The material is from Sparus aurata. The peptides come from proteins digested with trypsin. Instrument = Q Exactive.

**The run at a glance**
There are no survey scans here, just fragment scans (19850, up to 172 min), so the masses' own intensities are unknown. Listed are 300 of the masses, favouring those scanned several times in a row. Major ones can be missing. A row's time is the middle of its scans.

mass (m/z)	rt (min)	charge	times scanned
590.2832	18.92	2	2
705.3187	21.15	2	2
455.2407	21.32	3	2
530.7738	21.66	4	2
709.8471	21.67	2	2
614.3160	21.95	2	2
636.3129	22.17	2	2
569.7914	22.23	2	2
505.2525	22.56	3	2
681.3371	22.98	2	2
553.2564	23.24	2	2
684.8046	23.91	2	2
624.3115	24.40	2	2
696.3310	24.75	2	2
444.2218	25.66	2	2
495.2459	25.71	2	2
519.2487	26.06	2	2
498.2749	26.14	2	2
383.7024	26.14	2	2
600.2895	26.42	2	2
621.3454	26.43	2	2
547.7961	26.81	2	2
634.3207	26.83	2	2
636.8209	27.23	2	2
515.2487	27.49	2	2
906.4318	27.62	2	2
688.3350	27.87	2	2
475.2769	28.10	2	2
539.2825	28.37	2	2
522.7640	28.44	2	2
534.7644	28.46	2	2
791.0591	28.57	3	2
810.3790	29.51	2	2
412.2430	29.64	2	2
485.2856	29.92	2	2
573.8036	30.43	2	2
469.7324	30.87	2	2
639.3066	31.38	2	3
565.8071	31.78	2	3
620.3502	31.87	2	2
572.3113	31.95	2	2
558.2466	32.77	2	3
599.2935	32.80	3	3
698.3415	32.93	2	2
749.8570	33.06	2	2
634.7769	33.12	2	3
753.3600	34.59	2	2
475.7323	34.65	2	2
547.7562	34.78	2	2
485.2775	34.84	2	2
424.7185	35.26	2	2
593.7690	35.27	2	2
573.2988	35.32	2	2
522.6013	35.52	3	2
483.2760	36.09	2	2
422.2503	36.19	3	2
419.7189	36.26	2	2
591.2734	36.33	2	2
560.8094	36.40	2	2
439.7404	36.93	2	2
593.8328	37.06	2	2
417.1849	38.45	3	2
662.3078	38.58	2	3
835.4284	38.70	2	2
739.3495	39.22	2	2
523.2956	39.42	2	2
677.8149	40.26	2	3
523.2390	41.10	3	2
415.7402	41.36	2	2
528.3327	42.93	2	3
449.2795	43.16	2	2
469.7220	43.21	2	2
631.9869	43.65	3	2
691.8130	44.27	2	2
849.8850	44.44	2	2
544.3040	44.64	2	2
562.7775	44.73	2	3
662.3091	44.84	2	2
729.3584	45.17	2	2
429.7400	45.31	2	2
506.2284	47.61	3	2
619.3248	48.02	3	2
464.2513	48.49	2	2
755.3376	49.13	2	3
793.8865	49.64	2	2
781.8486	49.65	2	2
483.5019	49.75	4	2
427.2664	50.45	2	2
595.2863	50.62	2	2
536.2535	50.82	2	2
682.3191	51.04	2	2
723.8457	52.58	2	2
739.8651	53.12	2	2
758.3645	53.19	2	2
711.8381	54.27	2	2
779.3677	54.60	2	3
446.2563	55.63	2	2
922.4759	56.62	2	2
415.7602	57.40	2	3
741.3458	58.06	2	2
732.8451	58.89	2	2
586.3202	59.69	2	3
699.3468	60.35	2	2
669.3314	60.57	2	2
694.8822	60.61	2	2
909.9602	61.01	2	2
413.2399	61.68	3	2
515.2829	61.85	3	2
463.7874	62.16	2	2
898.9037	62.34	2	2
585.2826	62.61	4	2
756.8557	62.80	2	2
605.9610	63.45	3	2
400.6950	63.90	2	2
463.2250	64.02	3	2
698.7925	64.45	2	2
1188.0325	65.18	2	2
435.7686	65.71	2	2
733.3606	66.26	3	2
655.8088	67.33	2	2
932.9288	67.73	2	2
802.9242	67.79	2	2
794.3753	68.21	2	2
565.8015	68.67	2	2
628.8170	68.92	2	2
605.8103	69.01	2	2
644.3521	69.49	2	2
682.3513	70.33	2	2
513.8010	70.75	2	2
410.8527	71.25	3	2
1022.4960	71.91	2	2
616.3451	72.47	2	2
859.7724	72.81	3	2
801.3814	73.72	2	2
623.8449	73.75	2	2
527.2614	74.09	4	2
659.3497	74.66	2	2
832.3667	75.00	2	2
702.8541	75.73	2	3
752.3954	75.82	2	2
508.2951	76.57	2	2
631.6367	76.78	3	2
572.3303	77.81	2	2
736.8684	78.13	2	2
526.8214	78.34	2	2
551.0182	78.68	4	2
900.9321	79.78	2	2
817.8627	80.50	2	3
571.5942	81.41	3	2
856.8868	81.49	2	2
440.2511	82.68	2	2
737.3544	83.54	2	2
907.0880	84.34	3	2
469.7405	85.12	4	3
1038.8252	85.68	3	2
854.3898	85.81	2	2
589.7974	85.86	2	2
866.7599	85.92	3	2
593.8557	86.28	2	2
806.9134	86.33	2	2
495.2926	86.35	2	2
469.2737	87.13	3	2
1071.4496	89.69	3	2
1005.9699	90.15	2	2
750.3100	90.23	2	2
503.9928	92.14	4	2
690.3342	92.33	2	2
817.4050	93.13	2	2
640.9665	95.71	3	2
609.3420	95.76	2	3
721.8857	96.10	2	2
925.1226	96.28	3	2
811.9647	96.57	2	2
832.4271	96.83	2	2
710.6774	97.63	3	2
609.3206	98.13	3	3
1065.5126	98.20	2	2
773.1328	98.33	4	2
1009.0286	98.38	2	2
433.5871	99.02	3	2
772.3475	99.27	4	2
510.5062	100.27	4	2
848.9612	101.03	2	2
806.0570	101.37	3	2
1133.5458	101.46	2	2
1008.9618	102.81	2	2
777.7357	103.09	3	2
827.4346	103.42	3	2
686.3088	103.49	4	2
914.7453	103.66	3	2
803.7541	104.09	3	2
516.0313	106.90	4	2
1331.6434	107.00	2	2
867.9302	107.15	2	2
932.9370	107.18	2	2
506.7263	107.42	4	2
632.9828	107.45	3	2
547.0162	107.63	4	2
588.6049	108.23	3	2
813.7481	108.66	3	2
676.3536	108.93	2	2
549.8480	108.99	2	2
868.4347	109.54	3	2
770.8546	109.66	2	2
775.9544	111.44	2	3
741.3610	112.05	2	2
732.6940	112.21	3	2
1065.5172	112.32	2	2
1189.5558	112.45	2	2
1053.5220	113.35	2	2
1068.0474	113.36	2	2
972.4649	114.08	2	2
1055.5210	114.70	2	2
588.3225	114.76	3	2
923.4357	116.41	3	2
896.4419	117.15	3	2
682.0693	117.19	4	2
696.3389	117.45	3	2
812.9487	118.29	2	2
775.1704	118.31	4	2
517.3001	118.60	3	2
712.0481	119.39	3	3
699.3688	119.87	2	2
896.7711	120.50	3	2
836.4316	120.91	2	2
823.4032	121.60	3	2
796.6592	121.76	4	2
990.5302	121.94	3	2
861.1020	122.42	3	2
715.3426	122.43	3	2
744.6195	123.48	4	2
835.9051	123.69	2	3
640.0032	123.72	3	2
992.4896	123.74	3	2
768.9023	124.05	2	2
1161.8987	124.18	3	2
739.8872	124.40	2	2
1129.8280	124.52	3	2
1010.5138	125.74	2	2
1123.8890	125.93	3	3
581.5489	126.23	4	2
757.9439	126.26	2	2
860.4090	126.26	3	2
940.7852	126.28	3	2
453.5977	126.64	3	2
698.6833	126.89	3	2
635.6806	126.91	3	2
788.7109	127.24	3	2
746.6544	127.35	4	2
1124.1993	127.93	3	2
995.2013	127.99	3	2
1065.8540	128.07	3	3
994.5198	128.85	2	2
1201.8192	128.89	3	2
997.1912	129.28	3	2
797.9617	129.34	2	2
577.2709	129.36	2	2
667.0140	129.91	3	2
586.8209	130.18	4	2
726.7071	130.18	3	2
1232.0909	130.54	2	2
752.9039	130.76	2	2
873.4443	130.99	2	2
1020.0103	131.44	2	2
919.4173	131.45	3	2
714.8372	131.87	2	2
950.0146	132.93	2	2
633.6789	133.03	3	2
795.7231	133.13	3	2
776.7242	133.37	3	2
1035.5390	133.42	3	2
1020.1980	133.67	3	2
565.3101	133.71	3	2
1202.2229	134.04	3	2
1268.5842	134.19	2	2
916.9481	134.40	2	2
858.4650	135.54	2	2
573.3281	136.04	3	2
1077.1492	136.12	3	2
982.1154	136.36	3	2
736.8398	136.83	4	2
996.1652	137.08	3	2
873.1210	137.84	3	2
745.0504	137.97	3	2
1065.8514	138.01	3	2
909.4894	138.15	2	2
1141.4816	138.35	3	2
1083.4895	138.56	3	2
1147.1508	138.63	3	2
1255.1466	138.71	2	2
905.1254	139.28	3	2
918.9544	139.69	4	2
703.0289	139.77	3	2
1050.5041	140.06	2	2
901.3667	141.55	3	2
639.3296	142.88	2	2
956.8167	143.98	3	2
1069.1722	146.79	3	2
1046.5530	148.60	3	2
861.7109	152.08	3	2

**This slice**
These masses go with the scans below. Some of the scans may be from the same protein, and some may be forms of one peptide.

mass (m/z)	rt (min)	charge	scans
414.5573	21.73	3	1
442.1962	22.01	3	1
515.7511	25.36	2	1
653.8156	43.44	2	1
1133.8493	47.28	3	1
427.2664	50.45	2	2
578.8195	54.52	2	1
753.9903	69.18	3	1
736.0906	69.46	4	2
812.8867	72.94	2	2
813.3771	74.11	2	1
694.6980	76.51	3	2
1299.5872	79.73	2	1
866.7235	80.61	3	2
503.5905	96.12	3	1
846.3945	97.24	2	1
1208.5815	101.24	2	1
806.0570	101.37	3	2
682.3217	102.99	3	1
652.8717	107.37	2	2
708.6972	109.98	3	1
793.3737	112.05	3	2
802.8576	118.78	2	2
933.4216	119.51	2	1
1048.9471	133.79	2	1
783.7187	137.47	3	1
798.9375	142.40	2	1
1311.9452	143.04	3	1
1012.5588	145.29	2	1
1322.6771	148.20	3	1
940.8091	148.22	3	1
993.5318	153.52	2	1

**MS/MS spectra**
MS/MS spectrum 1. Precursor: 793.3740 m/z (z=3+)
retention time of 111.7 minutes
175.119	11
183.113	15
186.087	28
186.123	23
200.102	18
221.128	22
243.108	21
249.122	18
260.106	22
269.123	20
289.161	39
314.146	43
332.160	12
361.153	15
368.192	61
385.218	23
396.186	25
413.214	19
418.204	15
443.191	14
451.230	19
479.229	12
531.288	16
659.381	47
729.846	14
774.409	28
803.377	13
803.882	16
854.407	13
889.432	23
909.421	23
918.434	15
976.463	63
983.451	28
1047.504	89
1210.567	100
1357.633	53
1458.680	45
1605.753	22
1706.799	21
Labelled peaks: 175.119 (y1 +R) | 289.161 (y2 +N) | 418.204 (y3 +E) | 531.288 (y4 +L) | 659.381 (y5 +K) | 774.409 (y6 +D) | 889.432 (y7 +D) | 976.463 (y8 +S) | 1047.504 (y9 +A) | 1210.567 (y10 +Y) | 1357.633 (y11 +F) | 1458.680 (y12 +T) | 729.846 (y12 2+) | 1605.753 (y13 +F) | 803.377 (y13 2+) | 1706.799 (y14 +T) | 983.451 (y16 2+ +MQ) | 200.102 (b3 +AGA) | 314.146 (b4 +N) | 413.214 (b5 +V) | 909.421 (y15-NH3 2+) | 396.186 (b5-NH3) | 385.218 (a5) | 186.087 (internal-AN) | 221.128 (internal-TF-CO) | 243.108 (internal-GAN) | 249.122 (internal-TF) | 260.106 (internal-MQ) | 361.153 (internal-MQT) | 803.882 (y13 2+ 13C)
Candidate: AGANVMQTFTFYASDDKLENR
Posterior probability: 99%
Source protein: Betaine homocysteine methyltransferase (BHMT, Q1KMD2)

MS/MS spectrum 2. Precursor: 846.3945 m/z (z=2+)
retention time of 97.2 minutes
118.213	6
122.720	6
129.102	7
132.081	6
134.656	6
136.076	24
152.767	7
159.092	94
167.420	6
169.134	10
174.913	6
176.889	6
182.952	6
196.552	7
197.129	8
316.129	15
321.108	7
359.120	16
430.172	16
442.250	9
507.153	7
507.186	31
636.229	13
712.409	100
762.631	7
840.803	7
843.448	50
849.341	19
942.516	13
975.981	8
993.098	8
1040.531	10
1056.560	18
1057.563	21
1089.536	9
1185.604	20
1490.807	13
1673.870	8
Labelled peaks: 712.409 (y7) | 843.448 (y8 +M) | 942.516 (y9 +V) | 1056.560 (y10 +N) | 1185.604 (y11 +E) | 321.108 (b2 +[Formyl]-EY) | 507.186 (b3 +W) | 636.229 (b4 +E) | 849.341 (b6 +NV) | 129.102 (y1-H2O) | 316.129 (internal-WE) | 430.172 (internal-WEN) | 136.076 (immonium Y) | 159.092 (immonium W) | 1057.563 (y10 13C)
Candidate: [Formyl]-EYWENVMPASGRPK
Posterior probability: 40%
Source protein: Betaine homocysteine methyltransferase (BHMT, Q1KMD2), if the peptide is right

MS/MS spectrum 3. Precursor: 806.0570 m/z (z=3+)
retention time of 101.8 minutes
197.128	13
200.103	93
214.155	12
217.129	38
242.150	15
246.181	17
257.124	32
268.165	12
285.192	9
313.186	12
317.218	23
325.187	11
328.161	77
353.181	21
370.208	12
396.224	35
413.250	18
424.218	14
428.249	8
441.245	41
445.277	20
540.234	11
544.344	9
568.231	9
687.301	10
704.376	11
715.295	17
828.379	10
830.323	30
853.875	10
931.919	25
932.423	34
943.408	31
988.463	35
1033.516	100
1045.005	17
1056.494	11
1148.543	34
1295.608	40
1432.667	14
Labelled peaks: 246.181 (y2 +VK) | 317.218 (y3 +A) | 445.277 (y4 +Q) | 544.344 (y5 +V) | 704.376 (y6 +C[Carbamidomethyl]) | 1033.516 (y9 +PMT) | 1148.543 (y10 +D) | 1295.608 (y11 +F) | 1432.667 (y12 +H) | 853.875 (y14 2+ +NC[Carbamidomethyl]) | 931.919 (y16 2+ +GV) | 988.463 (y17 2+ +I) | 1045.005 (y18 2+ +I) | 200.103 (b3 +AGA) | 328.161 (b4 +Q) | 441.245 (b5 +I) | 428.249 (y4-NH3) | 424.218 (b5-NH3) | 413.250 (a5) | 214.155 (internal-QI-CO) | 242.150 (internal-QI) | 257.124 (internal-GAQ) | 313.186 (internal-AQI) | 370.208 (internal-GAQI) | 932.423 (y16 2+ 13C)
Candidate: AGAQIIGVNC[Carbamidomethyl]HFDPMTC[Carbamidomethyl]VQAVK
Posterior probability: 99%
Source protein: Betaine homocysteine methyltransferase (BHMT, Q1KMD2)

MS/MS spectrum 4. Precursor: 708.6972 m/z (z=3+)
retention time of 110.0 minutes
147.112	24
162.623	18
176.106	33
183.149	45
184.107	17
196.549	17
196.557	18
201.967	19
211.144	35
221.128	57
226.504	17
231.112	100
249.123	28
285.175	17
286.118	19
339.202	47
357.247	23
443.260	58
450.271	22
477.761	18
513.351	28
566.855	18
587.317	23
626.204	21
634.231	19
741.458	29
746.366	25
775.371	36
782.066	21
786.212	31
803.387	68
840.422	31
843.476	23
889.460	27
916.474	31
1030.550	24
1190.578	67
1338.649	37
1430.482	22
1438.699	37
Labelled peaks: 147.112 (y1 +K) | 357.247 (y3 +PL) | 513.351 (y4 +R) | 741.458 (y6 +LD) | 1030.550 (y9 +SSD) | 1190.578 (y10 +C[Carbamidomethyl]) | 1438.699 (y12 +TF) | 840.422 (y14 2+ +LQ) | 249.123 (b2 +FT) | 775.371 (y13-NH3 2+) | 231.112 (b2-H2O) | 221.128 (a2) | 339.202 (internal-PLQ) | 587.317 (internal-PLQTF)
Candidate: FTVPLQTFC[Carbamidomethyl]SSDLDRPLK
Posterior probability: 99%
Source protein: Copine-3 (CPNE1, A0A671YCU1)

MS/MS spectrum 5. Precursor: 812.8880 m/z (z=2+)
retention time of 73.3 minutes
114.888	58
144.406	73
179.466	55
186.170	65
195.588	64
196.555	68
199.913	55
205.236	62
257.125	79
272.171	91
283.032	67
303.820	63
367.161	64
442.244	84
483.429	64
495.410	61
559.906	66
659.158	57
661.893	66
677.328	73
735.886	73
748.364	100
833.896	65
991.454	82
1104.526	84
Labelled peaks: 677.328 (y6) | 991.454 (y9 +NEA) | 1104.526 (y10 +I) | 748.364 (b7)
Candidate: YTGAQINEAAC[Carbamidomethyl]DLAK
Posterior probability: 90%
Source protein: Betaine homocysteine methyltransferase (BHMT, Q1KMD2)

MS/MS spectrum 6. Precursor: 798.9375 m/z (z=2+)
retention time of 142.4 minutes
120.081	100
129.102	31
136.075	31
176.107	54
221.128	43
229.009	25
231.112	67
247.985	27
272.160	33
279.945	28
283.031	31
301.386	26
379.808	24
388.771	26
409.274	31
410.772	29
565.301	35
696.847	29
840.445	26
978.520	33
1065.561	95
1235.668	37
Labelled peaks: 565.301 (y5) | 978.520 (y10) | 1065.561 (y11 +S) | 1235.668 (y13 +GL) | 129.102 (y1-H2O) | 231.112 (b2-H2O) | 221.128 (a2) | 272.160 (internal-TLG) | 120.081 (immonium F)
Candidate: FTLGLSGGSLVSMLSK
Posterior probability: 90%
Source protein: 6-phosphogluconolactonase (PGLS, A0A671XR35)

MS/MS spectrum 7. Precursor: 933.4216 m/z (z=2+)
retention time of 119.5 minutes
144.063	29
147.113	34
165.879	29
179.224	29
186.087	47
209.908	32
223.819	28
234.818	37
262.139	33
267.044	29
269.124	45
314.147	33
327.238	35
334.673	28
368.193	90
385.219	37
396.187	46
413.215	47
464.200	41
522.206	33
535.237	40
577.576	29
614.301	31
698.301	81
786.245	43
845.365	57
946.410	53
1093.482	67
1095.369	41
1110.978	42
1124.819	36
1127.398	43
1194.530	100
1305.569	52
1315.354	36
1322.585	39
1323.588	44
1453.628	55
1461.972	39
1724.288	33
Relative to scan 1, the neutral mass is about 512.27 Da lighter. Shared peaks include that scan's b4 and b5. Shifted by that mass: that scan's y5 to 147.113 (y1 here), y6 to 262.139 (y2 here), y8 to 464.200 (y4 here), y9 to 535.237 (y5 here), y10 to 698.301 (y6 here).
Labelled peaks: 147.113 (y1 +K) | 262.139 (y2 +D) | 464.200 (y4 +SD) | 535.237 (y5 +A) | 698.301 (y6 +Y) | 845.365 (y7 +F) | 946.410 (y8 +T) | 1093.482 (y9 +F) | 1194.530 (y10 +T) | 1322.585 (y11 +Q) | 1453.628 (y12 +M) | 314.147 (b4) | 413.215 (b5 +V) | 1305.569 (y11-NH3) | 396.187 (b5-NH3) | 385.219 (a5) | 186.087 (internal-AN) | 1323.588 (y11 13C)
Candidate: AGANVMQTFTFYASDDK
Posterior probability: 99%
Source protein: Betaine homocysteine methyltransferase (BHMT, Q1KMD2)

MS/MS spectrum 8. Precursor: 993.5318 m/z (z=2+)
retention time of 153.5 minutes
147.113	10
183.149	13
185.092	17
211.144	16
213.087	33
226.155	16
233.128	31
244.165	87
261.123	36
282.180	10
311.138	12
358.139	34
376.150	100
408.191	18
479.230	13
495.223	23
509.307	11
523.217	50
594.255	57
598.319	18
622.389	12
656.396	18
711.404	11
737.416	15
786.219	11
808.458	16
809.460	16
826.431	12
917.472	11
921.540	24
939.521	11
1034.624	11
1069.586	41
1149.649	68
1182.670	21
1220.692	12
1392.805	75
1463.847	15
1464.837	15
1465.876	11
Labelled peaks: 147.113 (y1 +K) | 244.165 (y2 +P) | 656.396 (y6) | 1069.586 (y10) | 1182.670 (y11 +L) | 1392.805 (y13 +PI) | 1463.847 (y14 +A) | 213.087 (b2 +DP) | 376.150 (b3 +Y) | 523.217 (b4 +F) | 594.255 (b5 +A) | 917.472 (b8 +PIL) | 226.155 (y2-H2O) | 358.139 (b3-H2O) | 185.092 (a2) | 495.223 (a4) | 183.149 (internal-PI-CO) | 211.144 (internal-PI) | 233.128 (internal-PY-CO) | 261.123 (internal-PY) | 282.180 (internal-API) | 311.138 (internal-YF) | 408.191 (internal-PYF) | 479.230 (internal-PYFA) | 509.307 (internal-PILGQ) | 622.389 (internal-PILGQL)
Candidate: DPYFAPILGQLDAILDPK
Posterior probability: 99%
Source protein: Adenylosuccinate lyase (ADSL, A0A671WJR6)

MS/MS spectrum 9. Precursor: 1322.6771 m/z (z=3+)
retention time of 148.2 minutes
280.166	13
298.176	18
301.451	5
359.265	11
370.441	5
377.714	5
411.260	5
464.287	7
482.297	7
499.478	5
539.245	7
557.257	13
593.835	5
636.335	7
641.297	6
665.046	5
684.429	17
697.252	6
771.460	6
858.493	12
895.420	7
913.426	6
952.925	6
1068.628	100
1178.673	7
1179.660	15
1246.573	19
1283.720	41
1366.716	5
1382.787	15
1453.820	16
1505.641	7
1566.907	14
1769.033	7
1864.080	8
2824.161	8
Labelled peaks: 359.265 (y3 +LVK) | 684.429 (y6 +PDI) | 771.460 (y7 +S) | 858.493 (y8 +S) | 1068.628 (y10 +PI) | 1283.720 (y12 +SQ) | 1382.787 (y13 +V) | 1453.820 (y14 +A) | 1566.907 (y15 +L) | 1864.080 (y18 +PSI) | 557.257 (b6) | 913.426 (b10) | 1246.573 (b12 +WF) | 1505.641 (b15 +GDS) | 1178.673 (y11-H2O) | 1179.660 (y11-NH3) | 539.245 (b6-H2O) | 895.420 (b10-H2O) | 280.166 (internal-SPL-H2O) | 298.176 (internal-SPL) | 411.260 (internal-PSIL) | 482.297 (internal-PSILA)
Candidate: DGSPLSPTSAWFGDSPLSEGNPSILAVSQPISSPDILVK
Posterior probability: 90%
Source protein: FERM domain containing kindlin 2 (FERMT2, A0A671UYN8)

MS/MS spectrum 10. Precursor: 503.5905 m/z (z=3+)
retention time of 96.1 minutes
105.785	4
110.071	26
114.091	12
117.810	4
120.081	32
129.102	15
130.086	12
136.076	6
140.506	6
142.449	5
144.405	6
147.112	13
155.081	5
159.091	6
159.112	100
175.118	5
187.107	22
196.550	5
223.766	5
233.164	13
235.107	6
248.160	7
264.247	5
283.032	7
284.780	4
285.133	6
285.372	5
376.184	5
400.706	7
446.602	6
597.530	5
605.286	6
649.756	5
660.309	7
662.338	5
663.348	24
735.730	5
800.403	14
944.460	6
Labelled peaks: 147.112 (y1 +K) | 248.160 (y2 +T) | 663.348 (y6) | 800.403 (y7 +H) | 400.706 (y7 2+) | 605.286 (y10 2+ +FDF) | 187.107 (b2 +SV) | 129.102 (y1-H2O) | 130.086 (y1-NH3) | 159.112 (a2) | 285.133 (internal-FH) | 376.184 (internal-LFD) | 110.071 (immonium H) | 120.081 (immonium F)
Candidate: SVLFDFHGVQMTK
Posterior probability: 99%
Source protein: Sulfotransferase (LOC115584909, A0A671VKR8)

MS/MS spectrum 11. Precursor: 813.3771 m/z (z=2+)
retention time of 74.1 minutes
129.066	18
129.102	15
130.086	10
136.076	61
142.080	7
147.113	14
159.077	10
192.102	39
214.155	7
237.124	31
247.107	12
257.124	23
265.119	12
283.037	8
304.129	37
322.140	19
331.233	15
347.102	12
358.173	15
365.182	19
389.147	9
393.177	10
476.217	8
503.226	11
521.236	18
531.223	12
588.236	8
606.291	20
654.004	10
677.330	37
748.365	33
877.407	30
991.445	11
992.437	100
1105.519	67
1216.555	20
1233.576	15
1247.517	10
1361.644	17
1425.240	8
Against scan 5, the neutral mass is about 0.98 Da heavier. The peaks in common include that scan's y6. Moved by the same mass: that scan's y9 to 992.437, y10 to 1105.519.
Labelled peaks: 147.113 (y1 +K) | 331.233 (y3 +LA) | 606.291 (y5 +C[Carbamidomethyl]D) | 677.330 (y6 +A) | 748.365 (y7 +A) | 877.407 (y8 +E) | 992.437 (y9 +N[Deamidated]) | 1105.519 (y10 +I) | 1233.576 (y11 +Q) | 1361.644 (y13 +GA) | 265.119 (b2 +YT) | 322.140 (b3 +G) | 393.177 (b4 +A) | 521.236 (b5 +Q) | 129.102 (y1-H2O) | 130.086 (y1-NH3) | 1216.555 (y11-NH3) | 247.107 (b2-H2O) | 304.129 (b3-H2O) | 503.226 (b5-H2O) | 237.124 (a2) | 365.182 (a4) | 129.066 (internal-GA) | 159.077 (internal-TG) | 257.124 (internal-GAQ) | 347.102 (internal-AC[Carbamidomethyl]D) | 358.173 (internal-TGAQ) | 389.147 (internal-C[Carbamidomethyl]DL) | 136.076 (immonium Y)
Candidate: YTGAQIN[Deamidated]EAAC[Carbamidomethyl]DLAK
Posterior probability: 99%
Source protein: Betaine homocysteine methyltransferase (BHMT, Q1KMD2)

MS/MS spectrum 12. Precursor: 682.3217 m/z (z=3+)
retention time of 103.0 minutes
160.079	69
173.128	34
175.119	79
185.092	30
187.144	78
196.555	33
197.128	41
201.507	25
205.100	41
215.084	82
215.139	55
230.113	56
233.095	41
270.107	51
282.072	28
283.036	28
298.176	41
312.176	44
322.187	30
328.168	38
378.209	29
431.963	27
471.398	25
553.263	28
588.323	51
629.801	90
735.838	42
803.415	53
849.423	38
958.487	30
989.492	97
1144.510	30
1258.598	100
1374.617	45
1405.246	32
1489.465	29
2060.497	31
Labelled peaks: 175.119 (y1 +R) | 312.176 (y2 +H) | 588.323 (y4 +YL) | 803.415 (y6 +NT) | 989.492 (y7 +W) | 1258.598 (y10 +PGD) | 629.801 (y10 2+) | 735.838 (y12 2+ +PD) | 233.095 (b2 +MT) | 1144.510 (y9-NH3) | 215.084 (b2-H2O) | 328.168 (b3-H2O) | 205.100 (a2) | 187.144 (internal-TL-CO) | 197.128 (internal-TL-H2O) | 215.139 (internal-TL) | 230.113 (internal-TQ) | 270.107 (internal-DPG)
Candidate: MTLTQPDPGDWNTYLHR
Posterior probability: 99%
Source protein: Sulfotransferase (LOC115584909, A0A671VKR8)

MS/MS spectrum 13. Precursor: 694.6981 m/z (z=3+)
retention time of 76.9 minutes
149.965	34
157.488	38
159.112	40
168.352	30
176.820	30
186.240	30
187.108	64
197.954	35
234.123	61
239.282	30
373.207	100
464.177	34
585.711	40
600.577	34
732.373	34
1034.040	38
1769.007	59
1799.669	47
Labelled peaks: 373.207 (y3 +PEK) | 187.108 (b2 +SV) | 732.373 (b14 2+) | 159.112 (a2)
Candidate: SVVLMSHLGRPDGNFVPEK
Posterior probability: 60%
Source protein: Phosphoglycerate kinase (PGK2, A0A671UGW5), if the peptide is right

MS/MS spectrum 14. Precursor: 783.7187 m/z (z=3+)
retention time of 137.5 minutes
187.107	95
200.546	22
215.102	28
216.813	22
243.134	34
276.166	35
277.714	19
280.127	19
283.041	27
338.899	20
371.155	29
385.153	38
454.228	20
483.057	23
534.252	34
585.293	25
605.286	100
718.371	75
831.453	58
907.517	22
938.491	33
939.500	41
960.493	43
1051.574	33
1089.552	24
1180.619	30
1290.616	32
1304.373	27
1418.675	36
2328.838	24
Labelled peaks: 276.166 (y2 +TR) | 534.252 (y4 +EE) | 605.286 (y5 +A) | 718.371 (y6 +L) | 831.453 (y7 +L) | 960.493 (y8 +E) | 1290.616 (y11 +DSQ) | 1418.675 (y12 +Q) | 215.102 (b2 +DV) | 371.155 (b4-H2O) | 585.293 (b6-H2O) | 187.107 (a2) | 243.134 (internal-EL)
Candidate: DVSSLTSQLQDSQELLAEETR
Posterior probability: 90%
Source protein: Myosin, heavy chain 11a, smooth muscle (MYH11, A0A671WGG3)

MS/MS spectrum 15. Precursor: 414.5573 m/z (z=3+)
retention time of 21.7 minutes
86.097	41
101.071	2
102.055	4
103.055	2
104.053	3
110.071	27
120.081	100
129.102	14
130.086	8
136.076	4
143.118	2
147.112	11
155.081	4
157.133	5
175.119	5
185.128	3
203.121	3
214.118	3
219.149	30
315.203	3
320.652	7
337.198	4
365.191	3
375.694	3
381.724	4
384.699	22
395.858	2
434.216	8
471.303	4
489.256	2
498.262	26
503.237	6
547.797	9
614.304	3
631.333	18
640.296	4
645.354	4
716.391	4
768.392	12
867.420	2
Labelled peaks: 147.112 (y1 +K) | 315.203 (y3 +PA) | 471.303 (y4 +R) | 631.333 (y5 +C[Carbamidomethyl]) | 768.392 (y6 +H) | 384.699 (y6 2+) | 498.262 (y9 2+ +GGI) | 547.797 (y10 2+ +V) | 129.102 (y1-H2O) | 130.086 (y1-NH3) | 614.304 (y5-NH3) | 219.149 (a2) | 214.118 (internal-VGG) | 365.191 (internal-GGIH) | 86.097 (immonium L/I) | 110.071 (immonium H) | 120.081 (immonium F)
Candidate: FVGGIHC[Carbamidomethyl]RPAK
Posterior probability: 99%
Source protein: UDP-glucuronosyltransferase (LOC115582280, A0A671U414)

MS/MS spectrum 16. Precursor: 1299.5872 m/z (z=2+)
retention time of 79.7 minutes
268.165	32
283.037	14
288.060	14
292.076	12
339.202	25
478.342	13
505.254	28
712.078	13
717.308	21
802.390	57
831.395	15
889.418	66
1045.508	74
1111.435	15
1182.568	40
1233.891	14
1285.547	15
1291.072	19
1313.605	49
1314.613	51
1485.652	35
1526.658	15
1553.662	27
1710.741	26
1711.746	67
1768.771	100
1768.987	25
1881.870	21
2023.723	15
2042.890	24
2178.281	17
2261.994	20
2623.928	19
Labelled peaks: 505.254 (y4) | 802.390 (y7 +PAE) | 889.418 (y8 +S) | 1045.508 (y10 +GV) | 1182.568 (y11 +H) | 1313.605 (y12 +M) | 1485.652 (y14 +GD) | 1711.746 (y16 +PE) | 1768.771 (y17 +G) | 1881.870 (y18 +I) | 268.165 (b3 +PVA) | 339.202 (b4 +A) | 717.308 (b7 +SMC[Carbamidomethyl]) | 1285.547 (b13) | 1553.662 (b15 +MH) | 1291.072 (precursor-NH3 2+) | 292.076 (internal-MC[Carbamidomethyl]) | 1314.613 (y12 13C)
Candidate: PVAASMC[Carbamidomethyl]IGPEGDMHGVSPAEC[Carbamidomethyl]AVR
Posterior probability: 99%
Source protein: Betaine homocysteine methyltransferase (BHMT, Q1KMD2)

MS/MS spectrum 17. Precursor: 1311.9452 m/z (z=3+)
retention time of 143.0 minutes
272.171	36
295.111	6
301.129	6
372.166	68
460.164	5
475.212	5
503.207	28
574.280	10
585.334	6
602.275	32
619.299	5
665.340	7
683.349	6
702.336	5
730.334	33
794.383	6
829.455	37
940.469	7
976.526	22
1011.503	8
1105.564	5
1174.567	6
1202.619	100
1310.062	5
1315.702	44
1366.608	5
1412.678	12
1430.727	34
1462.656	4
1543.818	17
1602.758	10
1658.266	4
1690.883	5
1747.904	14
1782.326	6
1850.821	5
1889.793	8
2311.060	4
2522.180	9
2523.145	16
Labelled peaks: 272.171 (y2 +PR) | 585.334 (y5 +ALE) | 829.455 (y7 +PF) | 976.526 (y8 +F) | 1105.564 (y9 +E) | 1202.619 (y10 +P) | 1315.702 (y11 +L) | 1430.727 (y12 +D) | 1543.818 (y13 +I) | 1690.883 (y14 +F) | 1747.904 (y15 +G) | 1602.758 (y27 2+) | 372.166 (b3 +AHY) | 503.207 (b4 +M) | 602.275 (b5 +V) | 730.334 (b6 +Q) | 940.469 (b8 +PL) | 1011.503 (b9 +A) | 1174.567 (b10 +Y) | 1412.678 (b12 +HT) | 1310.062 (b22 2+) | 1366.608 (b23 2+ +L) | 1658.266 (y28-NH3 2+) | 475.212 (a4) | 574.280 (a5) | 702.336 (a6) | 295.111 (internal-YM) | 301.129 (internal-HY) | 460.164 (internal-NC[Carbamidomethyl]QG) | 683.349 (internal-PLAYHT)
Candidate: AHYMVQPLAYHTPDC[Carbamidomethyl]NC[Carbamidomethyl]QGFIDLPEFPFALEPR
Posterior probability: 99%
Source protein: Betaine homocysteine methyltransferase (BHMT, Q1KMD2)

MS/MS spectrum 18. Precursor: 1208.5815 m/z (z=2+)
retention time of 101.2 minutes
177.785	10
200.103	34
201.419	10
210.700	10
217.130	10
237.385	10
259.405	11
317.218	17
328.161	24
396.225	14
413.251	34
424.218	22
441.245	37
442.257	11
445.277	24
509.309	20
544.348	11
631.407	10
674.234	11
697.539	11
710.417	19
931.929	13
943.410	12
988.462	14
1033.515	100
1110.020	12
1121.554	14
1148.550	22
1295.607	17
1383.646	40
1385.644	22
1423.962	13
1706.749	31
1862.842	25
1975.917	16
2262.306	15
Same neutral mass as scan 3, in a different charge state. Recurring here: that scan's y3, y4, y5, y9, y10, y11, y16 2+ and y17 2+.
Labelled peaks: 317.218 (y3 +AVK) | 445.277 (y4 +Q) | 544.348 (y5 +V) | 1033.515 (y9) | 1148.550 (y10 +D) | 1295.607 (y11 +F) | 1706.749 (y14 +NC[Carbamidomethyl]H) | 1862.842 (y16 +GV) | 931.929 (y16 2+) | 1975.917 (y17 +I) | 988.462 (y17 2+) | 200.103 (b3 +AGA) | 328.161 (b4 +Q) | 441.245 (b5 +I) | 710.417 (b8 +IGV) | 1121.554 (b11 +NC[Carbamidomethyl]H) | 1383.646 (b13 +FD) | 424.218 (b5-NH3) | 413.251 (a5)
Candidate: AGAQIIGVNC[Carbamidomethyl]HFDPMTC[Carbamidomethyl]VQAVK
Posterior probability: 99%
Source protein: Betaine homocysteine methyltransferase (BHMT, Q1KMD2)

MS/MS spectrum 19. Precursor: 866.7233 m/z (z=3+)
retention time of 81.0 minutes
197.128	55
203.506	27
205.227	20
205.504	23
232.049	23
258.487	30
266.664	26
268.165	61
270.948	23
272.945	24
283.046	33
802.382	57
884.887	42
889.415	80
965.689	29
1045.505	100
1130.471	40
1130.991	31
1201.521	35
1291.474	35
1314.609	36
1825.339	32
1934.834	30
Same neutral mass as scan 16, in a different charge state. Recurring here: scan 16's b3, y7, y8 and y10.
Labelled peaks: 802.382 (y7) | 889.415 (y8 +S) | 1045.505 (y10 +GV) | 884.887 (y17 2+) | 1130.471 (y21 2+) | 1201.521 (y23 2+ +AA) | 197.128 (b2 +PV) | 268.165 (b3 +A)
Candidate: PVAASMC[Carbamidomethyl]IGPEGDMHGVSPAEC[Carbamidomethyl]AVR
Posterior probability: 90%
Source protein: Betaine homocysteine methyltransferase (BHMT, Q1KMD2)

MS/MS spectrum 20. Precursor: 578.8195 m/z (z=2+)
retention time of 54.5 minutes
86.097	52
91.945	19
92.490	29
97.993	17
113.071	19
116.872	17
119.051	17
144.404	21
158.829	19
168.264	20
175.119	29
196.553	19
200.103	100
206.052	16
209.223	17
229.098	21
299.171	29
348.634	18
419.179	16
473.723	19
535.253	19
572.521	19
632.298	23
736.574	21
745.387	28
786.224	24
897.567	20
Labelled peaks: 175.119 (y1 +R) | 632.298 (y5) | 745.387 (y6 +L) | 200.103 (b2 +AQ) | 299.171 (b3 +V) | 86.097 (immonium L/I)
Candidate: AQVLLDNVER
Posterior probability: 99%
Source protein: Long-chain-fatty-acid--CoA ligase (acsl6, A0A671WKI2)

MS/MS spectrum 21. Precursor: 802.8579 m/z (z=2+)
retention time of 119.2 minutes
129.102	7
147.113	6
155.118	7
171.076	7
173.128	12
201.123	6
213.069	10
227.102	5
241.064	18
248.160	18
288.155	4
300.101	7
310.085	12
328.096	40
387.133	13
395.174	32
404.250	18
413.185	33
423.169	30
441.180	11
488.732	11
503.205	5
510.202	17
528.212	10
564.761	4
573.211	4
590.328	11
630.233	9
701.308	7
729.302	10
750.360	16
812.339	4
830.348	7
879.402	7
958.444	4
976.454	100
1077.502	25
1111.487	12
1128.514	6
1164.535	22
Labelled peaks: 147.113 (y1 +K) | 248.160 (y2 +T) | 404.250 (y4 +GV) | 590.328 (y5 +W) | 750.360 (y6 +C[Carbamidomethyl]) | 879.402 (y7 +E) | 976.454 (y8 +P) | 488.732 (y8 2+) | 1077.502 (y9 +T) | 1164.535 (y10 +S) | 241.064 (b2 +C[Pyro-carbamidomethyl]P) | 328.096 (b3 +S) | 441.180 (b4 +L) | 528.212 (b5 +S) | 129.102 (y1-H2O) | 958.444 (y8-H2O) | 310.085 (b3-H2O) | 423.169 (b4-H2O) | 510.202 (b5-H2O) | 213.069 (a2) | 300.101 (a3) | 413.185 (a4) | 173.128 (internal-SL-CO) | 201.123 (internal-SL) | 227.102 (internal-PE) | 288.155 (internal-SLS) | 387.133 (internal-PEC[Carbamidomethyl]) | 503.205 (internal-C[Carbamidomethyl]WGV) | 573.211 (internal-PEC[Carbamidomethyl]W) | 630.233 (internal-PEC[Carbamidomethyl]WG) | 729.302 (internal-PEC[Carbamidomethyl]WGV)
Candidate: C[Pyro-carbamidomethyl]PSLSTPEC[Carbamidomethyl]WGVTK
Posterior probability: 75%
Source protein: Betaine homocysteine methyltransferase (BHMT, Q1KMD2), if the peptide is right

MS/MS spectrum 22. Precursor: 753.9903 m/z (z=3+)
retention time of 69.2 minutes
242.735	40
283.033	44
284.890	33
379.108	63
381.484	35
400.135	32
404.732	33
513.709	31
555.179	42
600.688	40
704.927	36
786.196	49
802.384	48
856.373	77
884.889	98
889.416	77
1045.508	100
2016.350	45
Relative to scan 19, this peptide measures about 338.20 Da lighter. The peaks in common include scan 19's y7, y8, y10 and y17 2+.
Labelled peaks: 802.384 (y7) | 889.416 (y8 +S) | 1045.508 (y10 +GV) | 856.373 (y16 2+) | 884.889 (y17 2+ +G) | 379.108 (b3 +SMC[Carbamidomethyl])
Candidate: SMC[Carbamidomethyl]IGPEGDMHGVSPAEC[Carbamidomethyl]AVR
Posterior probability: 90%
Source protein: Betaine homocysteine methyltransferase (BHMT, Q1KMD2)

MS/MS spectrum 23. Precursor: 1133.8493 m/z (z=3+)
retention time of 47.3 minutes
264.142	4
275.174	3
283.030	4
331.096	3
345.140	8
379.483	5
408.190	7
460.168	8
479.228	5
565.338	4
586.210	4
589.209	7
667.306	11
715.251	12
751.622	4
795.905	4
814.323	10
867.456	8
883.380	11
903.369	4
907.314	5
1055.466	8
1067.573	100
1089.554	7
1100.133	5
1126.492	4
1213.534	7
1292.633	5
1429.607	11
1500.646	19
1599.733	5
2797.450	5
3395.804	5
Labelled peaks: none made
Candidate: no peptide assigned

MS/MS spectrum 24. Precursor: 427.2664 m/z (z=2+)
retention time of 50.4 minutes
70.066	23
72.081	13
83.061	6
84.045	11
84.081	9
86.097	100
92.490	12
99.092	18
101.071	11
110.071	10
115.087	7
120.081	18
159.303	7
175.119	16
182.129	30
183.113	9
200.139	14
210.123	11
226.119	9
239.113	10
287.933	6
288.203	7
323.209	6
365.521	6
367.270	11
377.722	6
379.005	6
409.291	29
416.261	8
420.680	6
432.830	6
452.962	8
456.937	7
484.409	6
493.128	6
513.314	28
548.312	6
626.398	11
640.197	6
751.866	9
Labelled peaks: 175.119 (y1 +R) | 288.203 (y2 +L) | 416.261 (y3 +Q) | 513.314 (y4 +P) | 626.398 (y5 +L) | 210.123 (b2-H2O) | 323.209 (b3-H2O) | 101.071 (a1) | 200.139 (a2) | 226.119 (internal-PQ) | 70.066 (immonium P) | 72.081 (immonium V) | 84.045 (immonium Q-NH3) | 86.097 (immonium L/I)
Candidate: QVLPQLR
Posterior probability: 99%
Source protein: Copine-3 (CPNE1, A0A671YCU1)

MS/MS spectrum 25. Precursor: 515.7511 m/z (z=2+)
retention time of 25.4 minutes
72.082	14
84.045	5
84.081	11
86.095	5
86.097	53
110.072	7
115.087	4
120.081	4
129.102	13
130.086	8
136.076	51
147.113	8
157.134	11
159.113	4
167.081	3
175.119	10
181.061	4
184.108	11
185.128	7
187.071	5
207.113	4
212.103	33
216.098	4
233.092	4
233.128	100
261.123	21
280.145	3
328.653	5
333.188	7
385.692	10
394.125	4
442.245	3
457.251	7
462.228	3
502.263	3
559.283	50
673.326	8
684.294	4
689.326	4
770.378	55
Labelled peaks: 175.119 (y1 +R) | 333.188 (y3 +SA) | 462.228 (y4 +E) | 559.283 (y5 +P) | 280.145 (y5 2+) | 673.326 (y6 +N) | 770.378 (y7 +P) | 385.692 (y7 2+) | 261.123 (b2 +PY) | 328.653 (y6-NH3 2+) | 233.128 (a2) | 184.108 (internal-PN-CO) | 212.103 (internal-PN) | 84.045 (immonium E-H2O) | 136.076 (immonium Y)
Candidate: PYPNPESAR
Posterior probability: 99%
Source protein: Cytochrome c1, heme protein, mitochondrial (Cyc1, A0A0F6MX22)

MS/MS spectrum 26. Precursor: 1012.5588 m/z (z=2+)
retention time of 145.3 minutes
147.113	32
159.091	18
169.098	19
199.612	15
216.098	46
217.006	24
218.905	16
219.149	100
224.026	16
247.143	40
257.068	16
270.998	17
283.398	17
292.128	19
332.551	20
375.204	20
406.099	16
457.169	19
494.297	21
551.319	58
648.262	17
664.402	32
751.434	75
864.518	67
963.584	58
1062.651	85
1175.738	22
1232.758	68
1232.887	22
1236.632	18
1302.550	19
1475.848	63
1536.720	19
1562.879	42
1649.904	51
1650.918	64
Labelled peaks: 147.113 (y1 +K) | 494.297 (y4 +SFI) | 551.319 (y5 +G) | 664.402 (y6 +L) | 751.434 (y7 +S) | 864.518 (y8 +L) | 963.584 (y9 +V) | 1062.651 (y10 +V) | 1175.738 (y11 +I) | 1232.758 (y12 +G) | 1475.848 (y15 +GDA) | 1562.879 (y16 +S) | 1649.904 (y17 +S) | 247.143 (b2 +FV) | 375.204 (b3 +Q) | 219.149 (a2) | 216.098 (internal-QS) | 292.128 (internal-GSF) | 1650.918 (y17 13C)
Candidate: FVQSSGDAGIVVLSLGSFIK
Posterior probability: 99%
Source protein: a variant or close relative of UDP-glucuronosyltransferase (LOC115582280, A0A671U414)

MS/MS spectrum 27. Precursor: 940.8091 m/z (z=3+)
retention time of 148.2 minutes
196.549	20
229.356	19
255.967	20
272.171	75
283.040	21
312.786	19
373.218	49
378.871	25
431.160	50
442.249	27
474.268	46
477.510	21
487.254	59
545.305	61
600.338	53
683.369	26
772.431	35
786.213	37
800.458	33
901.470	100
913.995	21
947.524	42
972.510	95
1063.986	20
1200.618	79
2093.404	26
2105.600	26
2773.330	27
Labelled peaks: 272.171 (y2 +PR) | 373.218 (y3 +T) | 474.268 (y4 +T) | 545.305 (y5 +A) | 772.431 (y7 +NL) | 901.470 (y8 +E) | 972.510 (y9 +A) | 1200.618 (y11 +DL) | 800.458 (b7) | 947.524 (b8 +F) | 431.160 (internal-PSMD) | 487.254 (internal-PFLE) | 600.338 (internal-PFLEI)
Candidate: VPFLEITFPSMDSGVDLAENLATTPR
Posterior probability: 90%
Source protein: Sulfotransferase (LOC115584909, A0A671VKR8)

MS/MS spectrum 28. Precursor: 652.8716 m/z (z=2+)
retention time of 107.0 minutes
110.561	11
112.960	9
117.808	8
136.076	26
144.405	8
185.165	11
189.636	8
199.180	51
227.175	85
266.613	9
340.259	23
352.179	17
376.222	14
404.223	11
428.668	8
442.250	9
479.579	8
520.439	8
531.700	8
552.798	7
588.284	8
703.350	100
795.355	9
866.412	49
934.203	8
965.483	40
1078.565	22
Labelled peaks: 965.483 (y8) | 1078.565 (y9 +I) | 227.175 (b2 +IL) | 340.259 (b3 +I) | 199.180 (a2)
Candidate: ILIEISSRM[Oxidation]AR
Posterior probability: 60%
Source protein: Type II GnRH receptor (gnrhr4, A0A671XCU4), if the peptide is right

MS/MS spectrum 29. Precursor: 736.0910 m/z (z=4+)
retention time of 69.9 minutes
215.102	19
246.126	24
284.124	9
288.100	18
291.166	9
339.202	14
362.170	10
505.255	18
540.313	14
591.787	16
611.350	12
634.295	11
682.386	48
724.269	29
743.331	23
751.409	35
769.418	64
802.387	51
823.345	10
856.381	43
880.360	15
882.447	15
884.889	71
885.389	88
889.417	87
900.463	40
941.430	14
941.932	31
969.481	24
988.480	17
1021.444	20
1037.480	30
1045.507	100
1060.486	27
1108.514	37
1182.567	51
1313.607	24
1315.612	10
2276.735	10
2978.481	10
Compared with scan 16, this peptide measures about 343.18 Da heavier. Recurring here: that scan's y4, y7, y8, y10, y11 and y12. Shifted by that mass: scan 16's b3 to 611.350 (b7 here), b4 to 682.386 (b8 here), b7 to 1060.486 (b11 here).
Labelled peaks: 505.255 (y4) | 634.295 (y5 +E) | 802.387 (y7 +PA) | 889.417 (y8 +S) | 988.480 (y9 +V) | 1045.507 (y10 +G) | 1182.567 (y11 +H) | 591.787 (y11 2+) | 1313.607 (y12 +M) | 743.331 (y14 2+ +GD) | 856.381 (y16 2+ +PE) | 884.889 (y17 2+ +G) | 941.430 (y18 2+ +I) | 1021.444 (y19 2+ +C[Carbamidomethyl]) | 540.313 (b6) | 611.350 (b7 +A) | 682.386 (b8 +A) | 769.418 (b9 +S) | 900.463 (b10 +M) | 1060.486 (b11 +C[Carbamidomethyl]) | 751.409 (b9-H2O) | 882.447 (b10-H2O) | 284.124 (internal-GPE) | 339.202 (internal-PVAA) | 885.389 (y17 2+ 13C) | 941.932 (y18 2+ 13C)
Candidate: TGGKPVAASMC[Carbamidomethyl]IGPEGDMHGVSPAEC[Carbamidomethyl]AVR
Posterior probability: 99%
Source protein: Betaine homocysteine methyltransferase (BHMT, Q1KMD2)

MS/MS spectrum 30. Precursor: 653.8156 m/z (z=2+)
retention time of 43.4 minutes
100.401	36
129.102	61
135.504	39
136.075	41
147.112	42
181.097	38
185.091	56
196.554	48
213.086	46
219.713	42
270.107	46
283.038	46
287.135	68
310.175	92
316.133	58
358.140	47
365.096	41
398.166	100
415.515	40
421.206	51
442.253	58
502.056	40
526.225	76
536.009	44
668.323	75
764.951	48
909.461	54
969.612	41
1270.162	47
Labelled peaks: 147.112 (y1 +K) | 909.461 (y9) | 270.107 (b3 +[Gln->pyro-Glu]-QSA) | 398.166 (b4 +Q) | 526.225 (b5 +Q) | 129.102 (y1-H2O) | 287.135 (internal-SAQ)
Candidate: [Gln->pyro-Glu]-QSAQQKASSSSSK
Posterior probability: 90%
Source protein: E3 ubiquitin-protein ligase TRIM39-like (LOC115577841, A0A671WK17)

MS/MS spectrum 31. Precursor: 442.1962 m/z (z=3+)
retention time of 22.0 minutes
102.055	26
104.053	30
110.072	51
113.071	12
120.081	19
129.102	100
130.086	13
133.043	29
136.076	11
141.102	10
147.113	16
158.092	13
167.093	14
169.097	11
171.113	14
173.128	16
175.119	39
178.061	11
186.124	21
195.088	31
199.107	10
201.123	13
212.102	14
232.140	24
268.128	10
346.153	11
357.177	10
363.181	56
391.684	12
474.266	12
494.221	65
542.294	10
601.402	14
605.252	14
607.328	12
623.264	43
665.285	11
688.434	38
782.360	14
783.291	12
Labelled peaks: 175.119 (y1 +R) | 232.140 (y2 +G) | 363.181 (y3 +M) | 494.221 (y4 +M) | 623.264 (y5 +E) | 783.291 (y6 +C[Carbamidomethyl]) | 186.124 (b2 +GK) | 542.294 (b6) | 158.092 (y1-NH3) | 346.153 (y3-NH3) | 605.252 (y5-H2O) | 169.097 (b2-NH3) | 357.177 (internal-PTSA) | 102.055 (immonium E) | 104.053 (immonium M) | 133.043 (immonium C(cam))
Candidate: GKPTSAC[Carbamidomethyl]EMMGR
Posterior probability: 90%
Source protein: a variant or close relative of UDP-glucuronosyltransferase (LOC115582280, A0A671U414)

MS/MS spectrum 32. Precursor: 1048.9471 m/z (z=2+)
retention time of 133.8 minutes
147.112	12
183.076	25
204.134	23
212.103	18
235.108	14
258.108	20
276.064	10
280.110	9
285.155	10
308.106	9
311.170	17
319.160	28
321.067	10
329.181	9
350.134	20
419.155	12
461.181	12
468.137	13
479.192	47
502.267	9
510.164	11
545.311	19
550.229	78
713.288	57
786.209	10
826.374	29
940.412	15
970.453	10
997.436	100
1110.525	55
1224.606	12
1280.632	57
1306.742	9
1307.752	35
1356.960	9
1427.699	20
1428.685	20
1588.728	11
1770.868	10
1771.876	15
Labelled peaks: 147.112 (y1 +K) | 204.134 (y2 +G) | 319.160 (y3 +D) | 479.192 (y4 +C[Carbamidomethyl]) | 550.229 (y5 +A) | 713.288 (y6 +Y) | 826.374 (y7 +L) | 940.412 (y8 +N) | 997.436 (y9 +G) | 1110.525 (y10 +L) | 1280.632 (y12 +GL) | 1427.699 (y13 +F) | 235.108 (b2 +FS) | 350.134 (b3 +D) | 510.164 (b4 +C[Carbamidomethyl]) | 461.181 (y4-H2O) | 276.064 (internal-DC[Carbamidomethyl]) | 280.110 (internal-C[Carbamidomethyl]F-CO) | 285.155 (internal-LGN) | 308.106 (internal-C[Carbamidomethyl]F) | 321.067 (internal-C[Carbamidomethyl]C[Carbamidomethyl]) | 468.137 (internal-C[Carbamidomethyl]C[Carbamidomethyl]F)
Candidate: FSDC[Carbamidomethyl]C[Carbamidomethyl]FGLLGNLYAC[Carbamidomethyl]DGK
Posterior probability: 99%
Source protein: Chromosome 11 open reading frame 54 (C11orf54, A0A671U1P1)

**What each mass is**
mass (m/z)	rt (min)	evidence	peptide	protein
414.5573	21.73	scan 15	FVGGIHC[Carbamidomethyl]RPAK	UDP-glucuronosyltransferase (A0A671U414)
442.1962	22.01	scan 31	GKPTSAC[Carbamidomethyl]EMMGR	a variant or close relative of UDP-glucuronosyltransferase (A0A671U414)
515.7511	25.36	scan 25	PYPNPESAR	Cyc1
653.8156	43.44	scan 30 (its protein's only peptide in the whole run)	[Gln->pyro-Glu]-QSAQQKASSSSSK	E3 ubiquitin-protein ligase TRIM39-like (A0A671WK17) (rests on one peptide)
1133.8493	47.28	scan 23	unknown	-
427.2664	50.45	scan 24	QVLPQLR	CPNE1
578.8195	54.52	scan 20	AQVLLDNVER	acsl6
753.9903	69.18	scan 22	SMC[Carbamidomethyl]IGPEGDMHGVSPAEC[Carbamidomethyl]AVR	BHMT
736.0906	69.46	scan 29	TGGKPVAASMC[Carbamidomethyl]IGPEGDMHGVSPAEC[Carbamidomethyl]AVR	BHMT
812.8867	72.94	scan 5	YTGAQINEAAC[Carbamidomethyl]DLAK	BHMT
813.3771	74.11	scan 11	YTGAQIN[Deamidated]EAAC[Carbamidomethyl]DLAK	BHMT
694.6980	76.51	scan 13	SVVLMSHLGRPDGNFVPEK (uncertain)	PGK2, if the peptide is right
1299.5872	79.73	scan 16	PVAASMC[Carbamidomethyl]IGPEGDMHGVSPAEC[Carbamidomethyl]AVR	BHMT
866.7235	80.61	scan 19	PVAASMC[Carbamidomethyl]IGPEGDMHGVSPAEC[Carbamidomethyl]AVR	BHMT
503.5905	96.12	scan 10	SVLFDFHGVQMTK	Sulfotransferase (A0A671VKR8)
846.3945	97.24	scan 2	[Formyl]-EYWENVMPASGRPK (only a guess)	BHMT, if the peptide is right
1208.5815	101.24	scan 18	AGAQIIGVNC[Carbamidomethyl]HFDPMTC[Carbamidomethyl]VQAVK	BHMT
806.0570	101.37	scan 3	AGAQIIGVNC[Carbamidomethyl]HFDPMTC[Carbamidomethyl]VQAVK	BHMT
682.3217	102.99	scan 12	MTLTQPDPGDWNTYLHR	Sulfotransferase (A0A671VKR8)
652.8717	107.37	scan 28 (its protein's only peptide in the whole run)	ILIEISSRM[Oxidation]AR (uncertain)	gnrhr4, if the peptide is right (rests on one peptide)
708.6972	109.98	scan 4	FTVPLQTFC[Carbamidomethyl]SSDLDRPLK	CPNE1
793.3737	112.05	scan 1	AGANVMQTFTFYASDDKLENR	BHMT
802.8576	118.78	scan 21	C[Pyro-carbamidomethyl]PSLSTPEC[Carbamidomethyl]WGVTK (uncertain)	BHMT, if the peptide is right
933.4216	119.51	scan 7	AGANVMQTFTFYASDDK	BHMT
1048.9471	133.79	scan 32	FSDC[Carbamidomethyl]C[Carbamidomethyl]FGLLGNLYAC[Carbamidomethyl]DGK	C11orf54
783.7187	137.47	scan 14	DVSSLTSQLQDSQELLAEETR	MYH11
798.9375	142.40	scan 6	FTLGLSGGSLVSMLSK	PGLS
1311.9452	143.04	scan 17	AHYMVQPLAYHTPDC[Carbamidomethyl]NC[Carbamidomethyl]QGFIDLPEFPFALEPR	BHMT
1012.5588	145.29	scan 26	FVQSSGDAGIVVLSLGSFIK	a variant or close relative of UDP-glucuronosyltransferase (A0A671U414)
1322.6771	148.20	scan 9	DGSPLSPTSAWFGDSPLSEGNPSILAVSQPISSPDILVK	FERMT2
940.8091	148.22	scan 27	VPFLEITFPSMDSGVDLAENLATTPR	Sulfotransferase (A0A671VKR8)
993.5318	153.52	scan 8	DPYFAPILGQLDAILDPK	ADSL

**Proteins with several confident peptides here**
- Scans 1, 3, 5, 7, 11, 16, 17, 18, 19, 22 and 29: 8 peptides of Betaine homocysteine methyltransferase (BHMT, Q1KMD2). These scans cover residues 61-81, 87-101, 169-197, 201-222 and 235-267 of its 401 residues. Scans 2 and 21 may belong here too.
- Scans 4 and 24: 2 peptides of Copine-3 (CPNE1, A0A671YCU1). These scans cover residues 193-210 and 379-385 of its 530 residues.
- Scans 10, 12 and 27: 3 peptides of Sulfotransferase (LOC115584909, A0A671VKR8). These scans cover residues 25-37, 95-120 and 162-178 of its 311 residues.
- Scans 15, 26 and 31: 3 peptides of UDP-glucuronosyltransferase (LOC115582280, A0A671U414) or of its close relatives.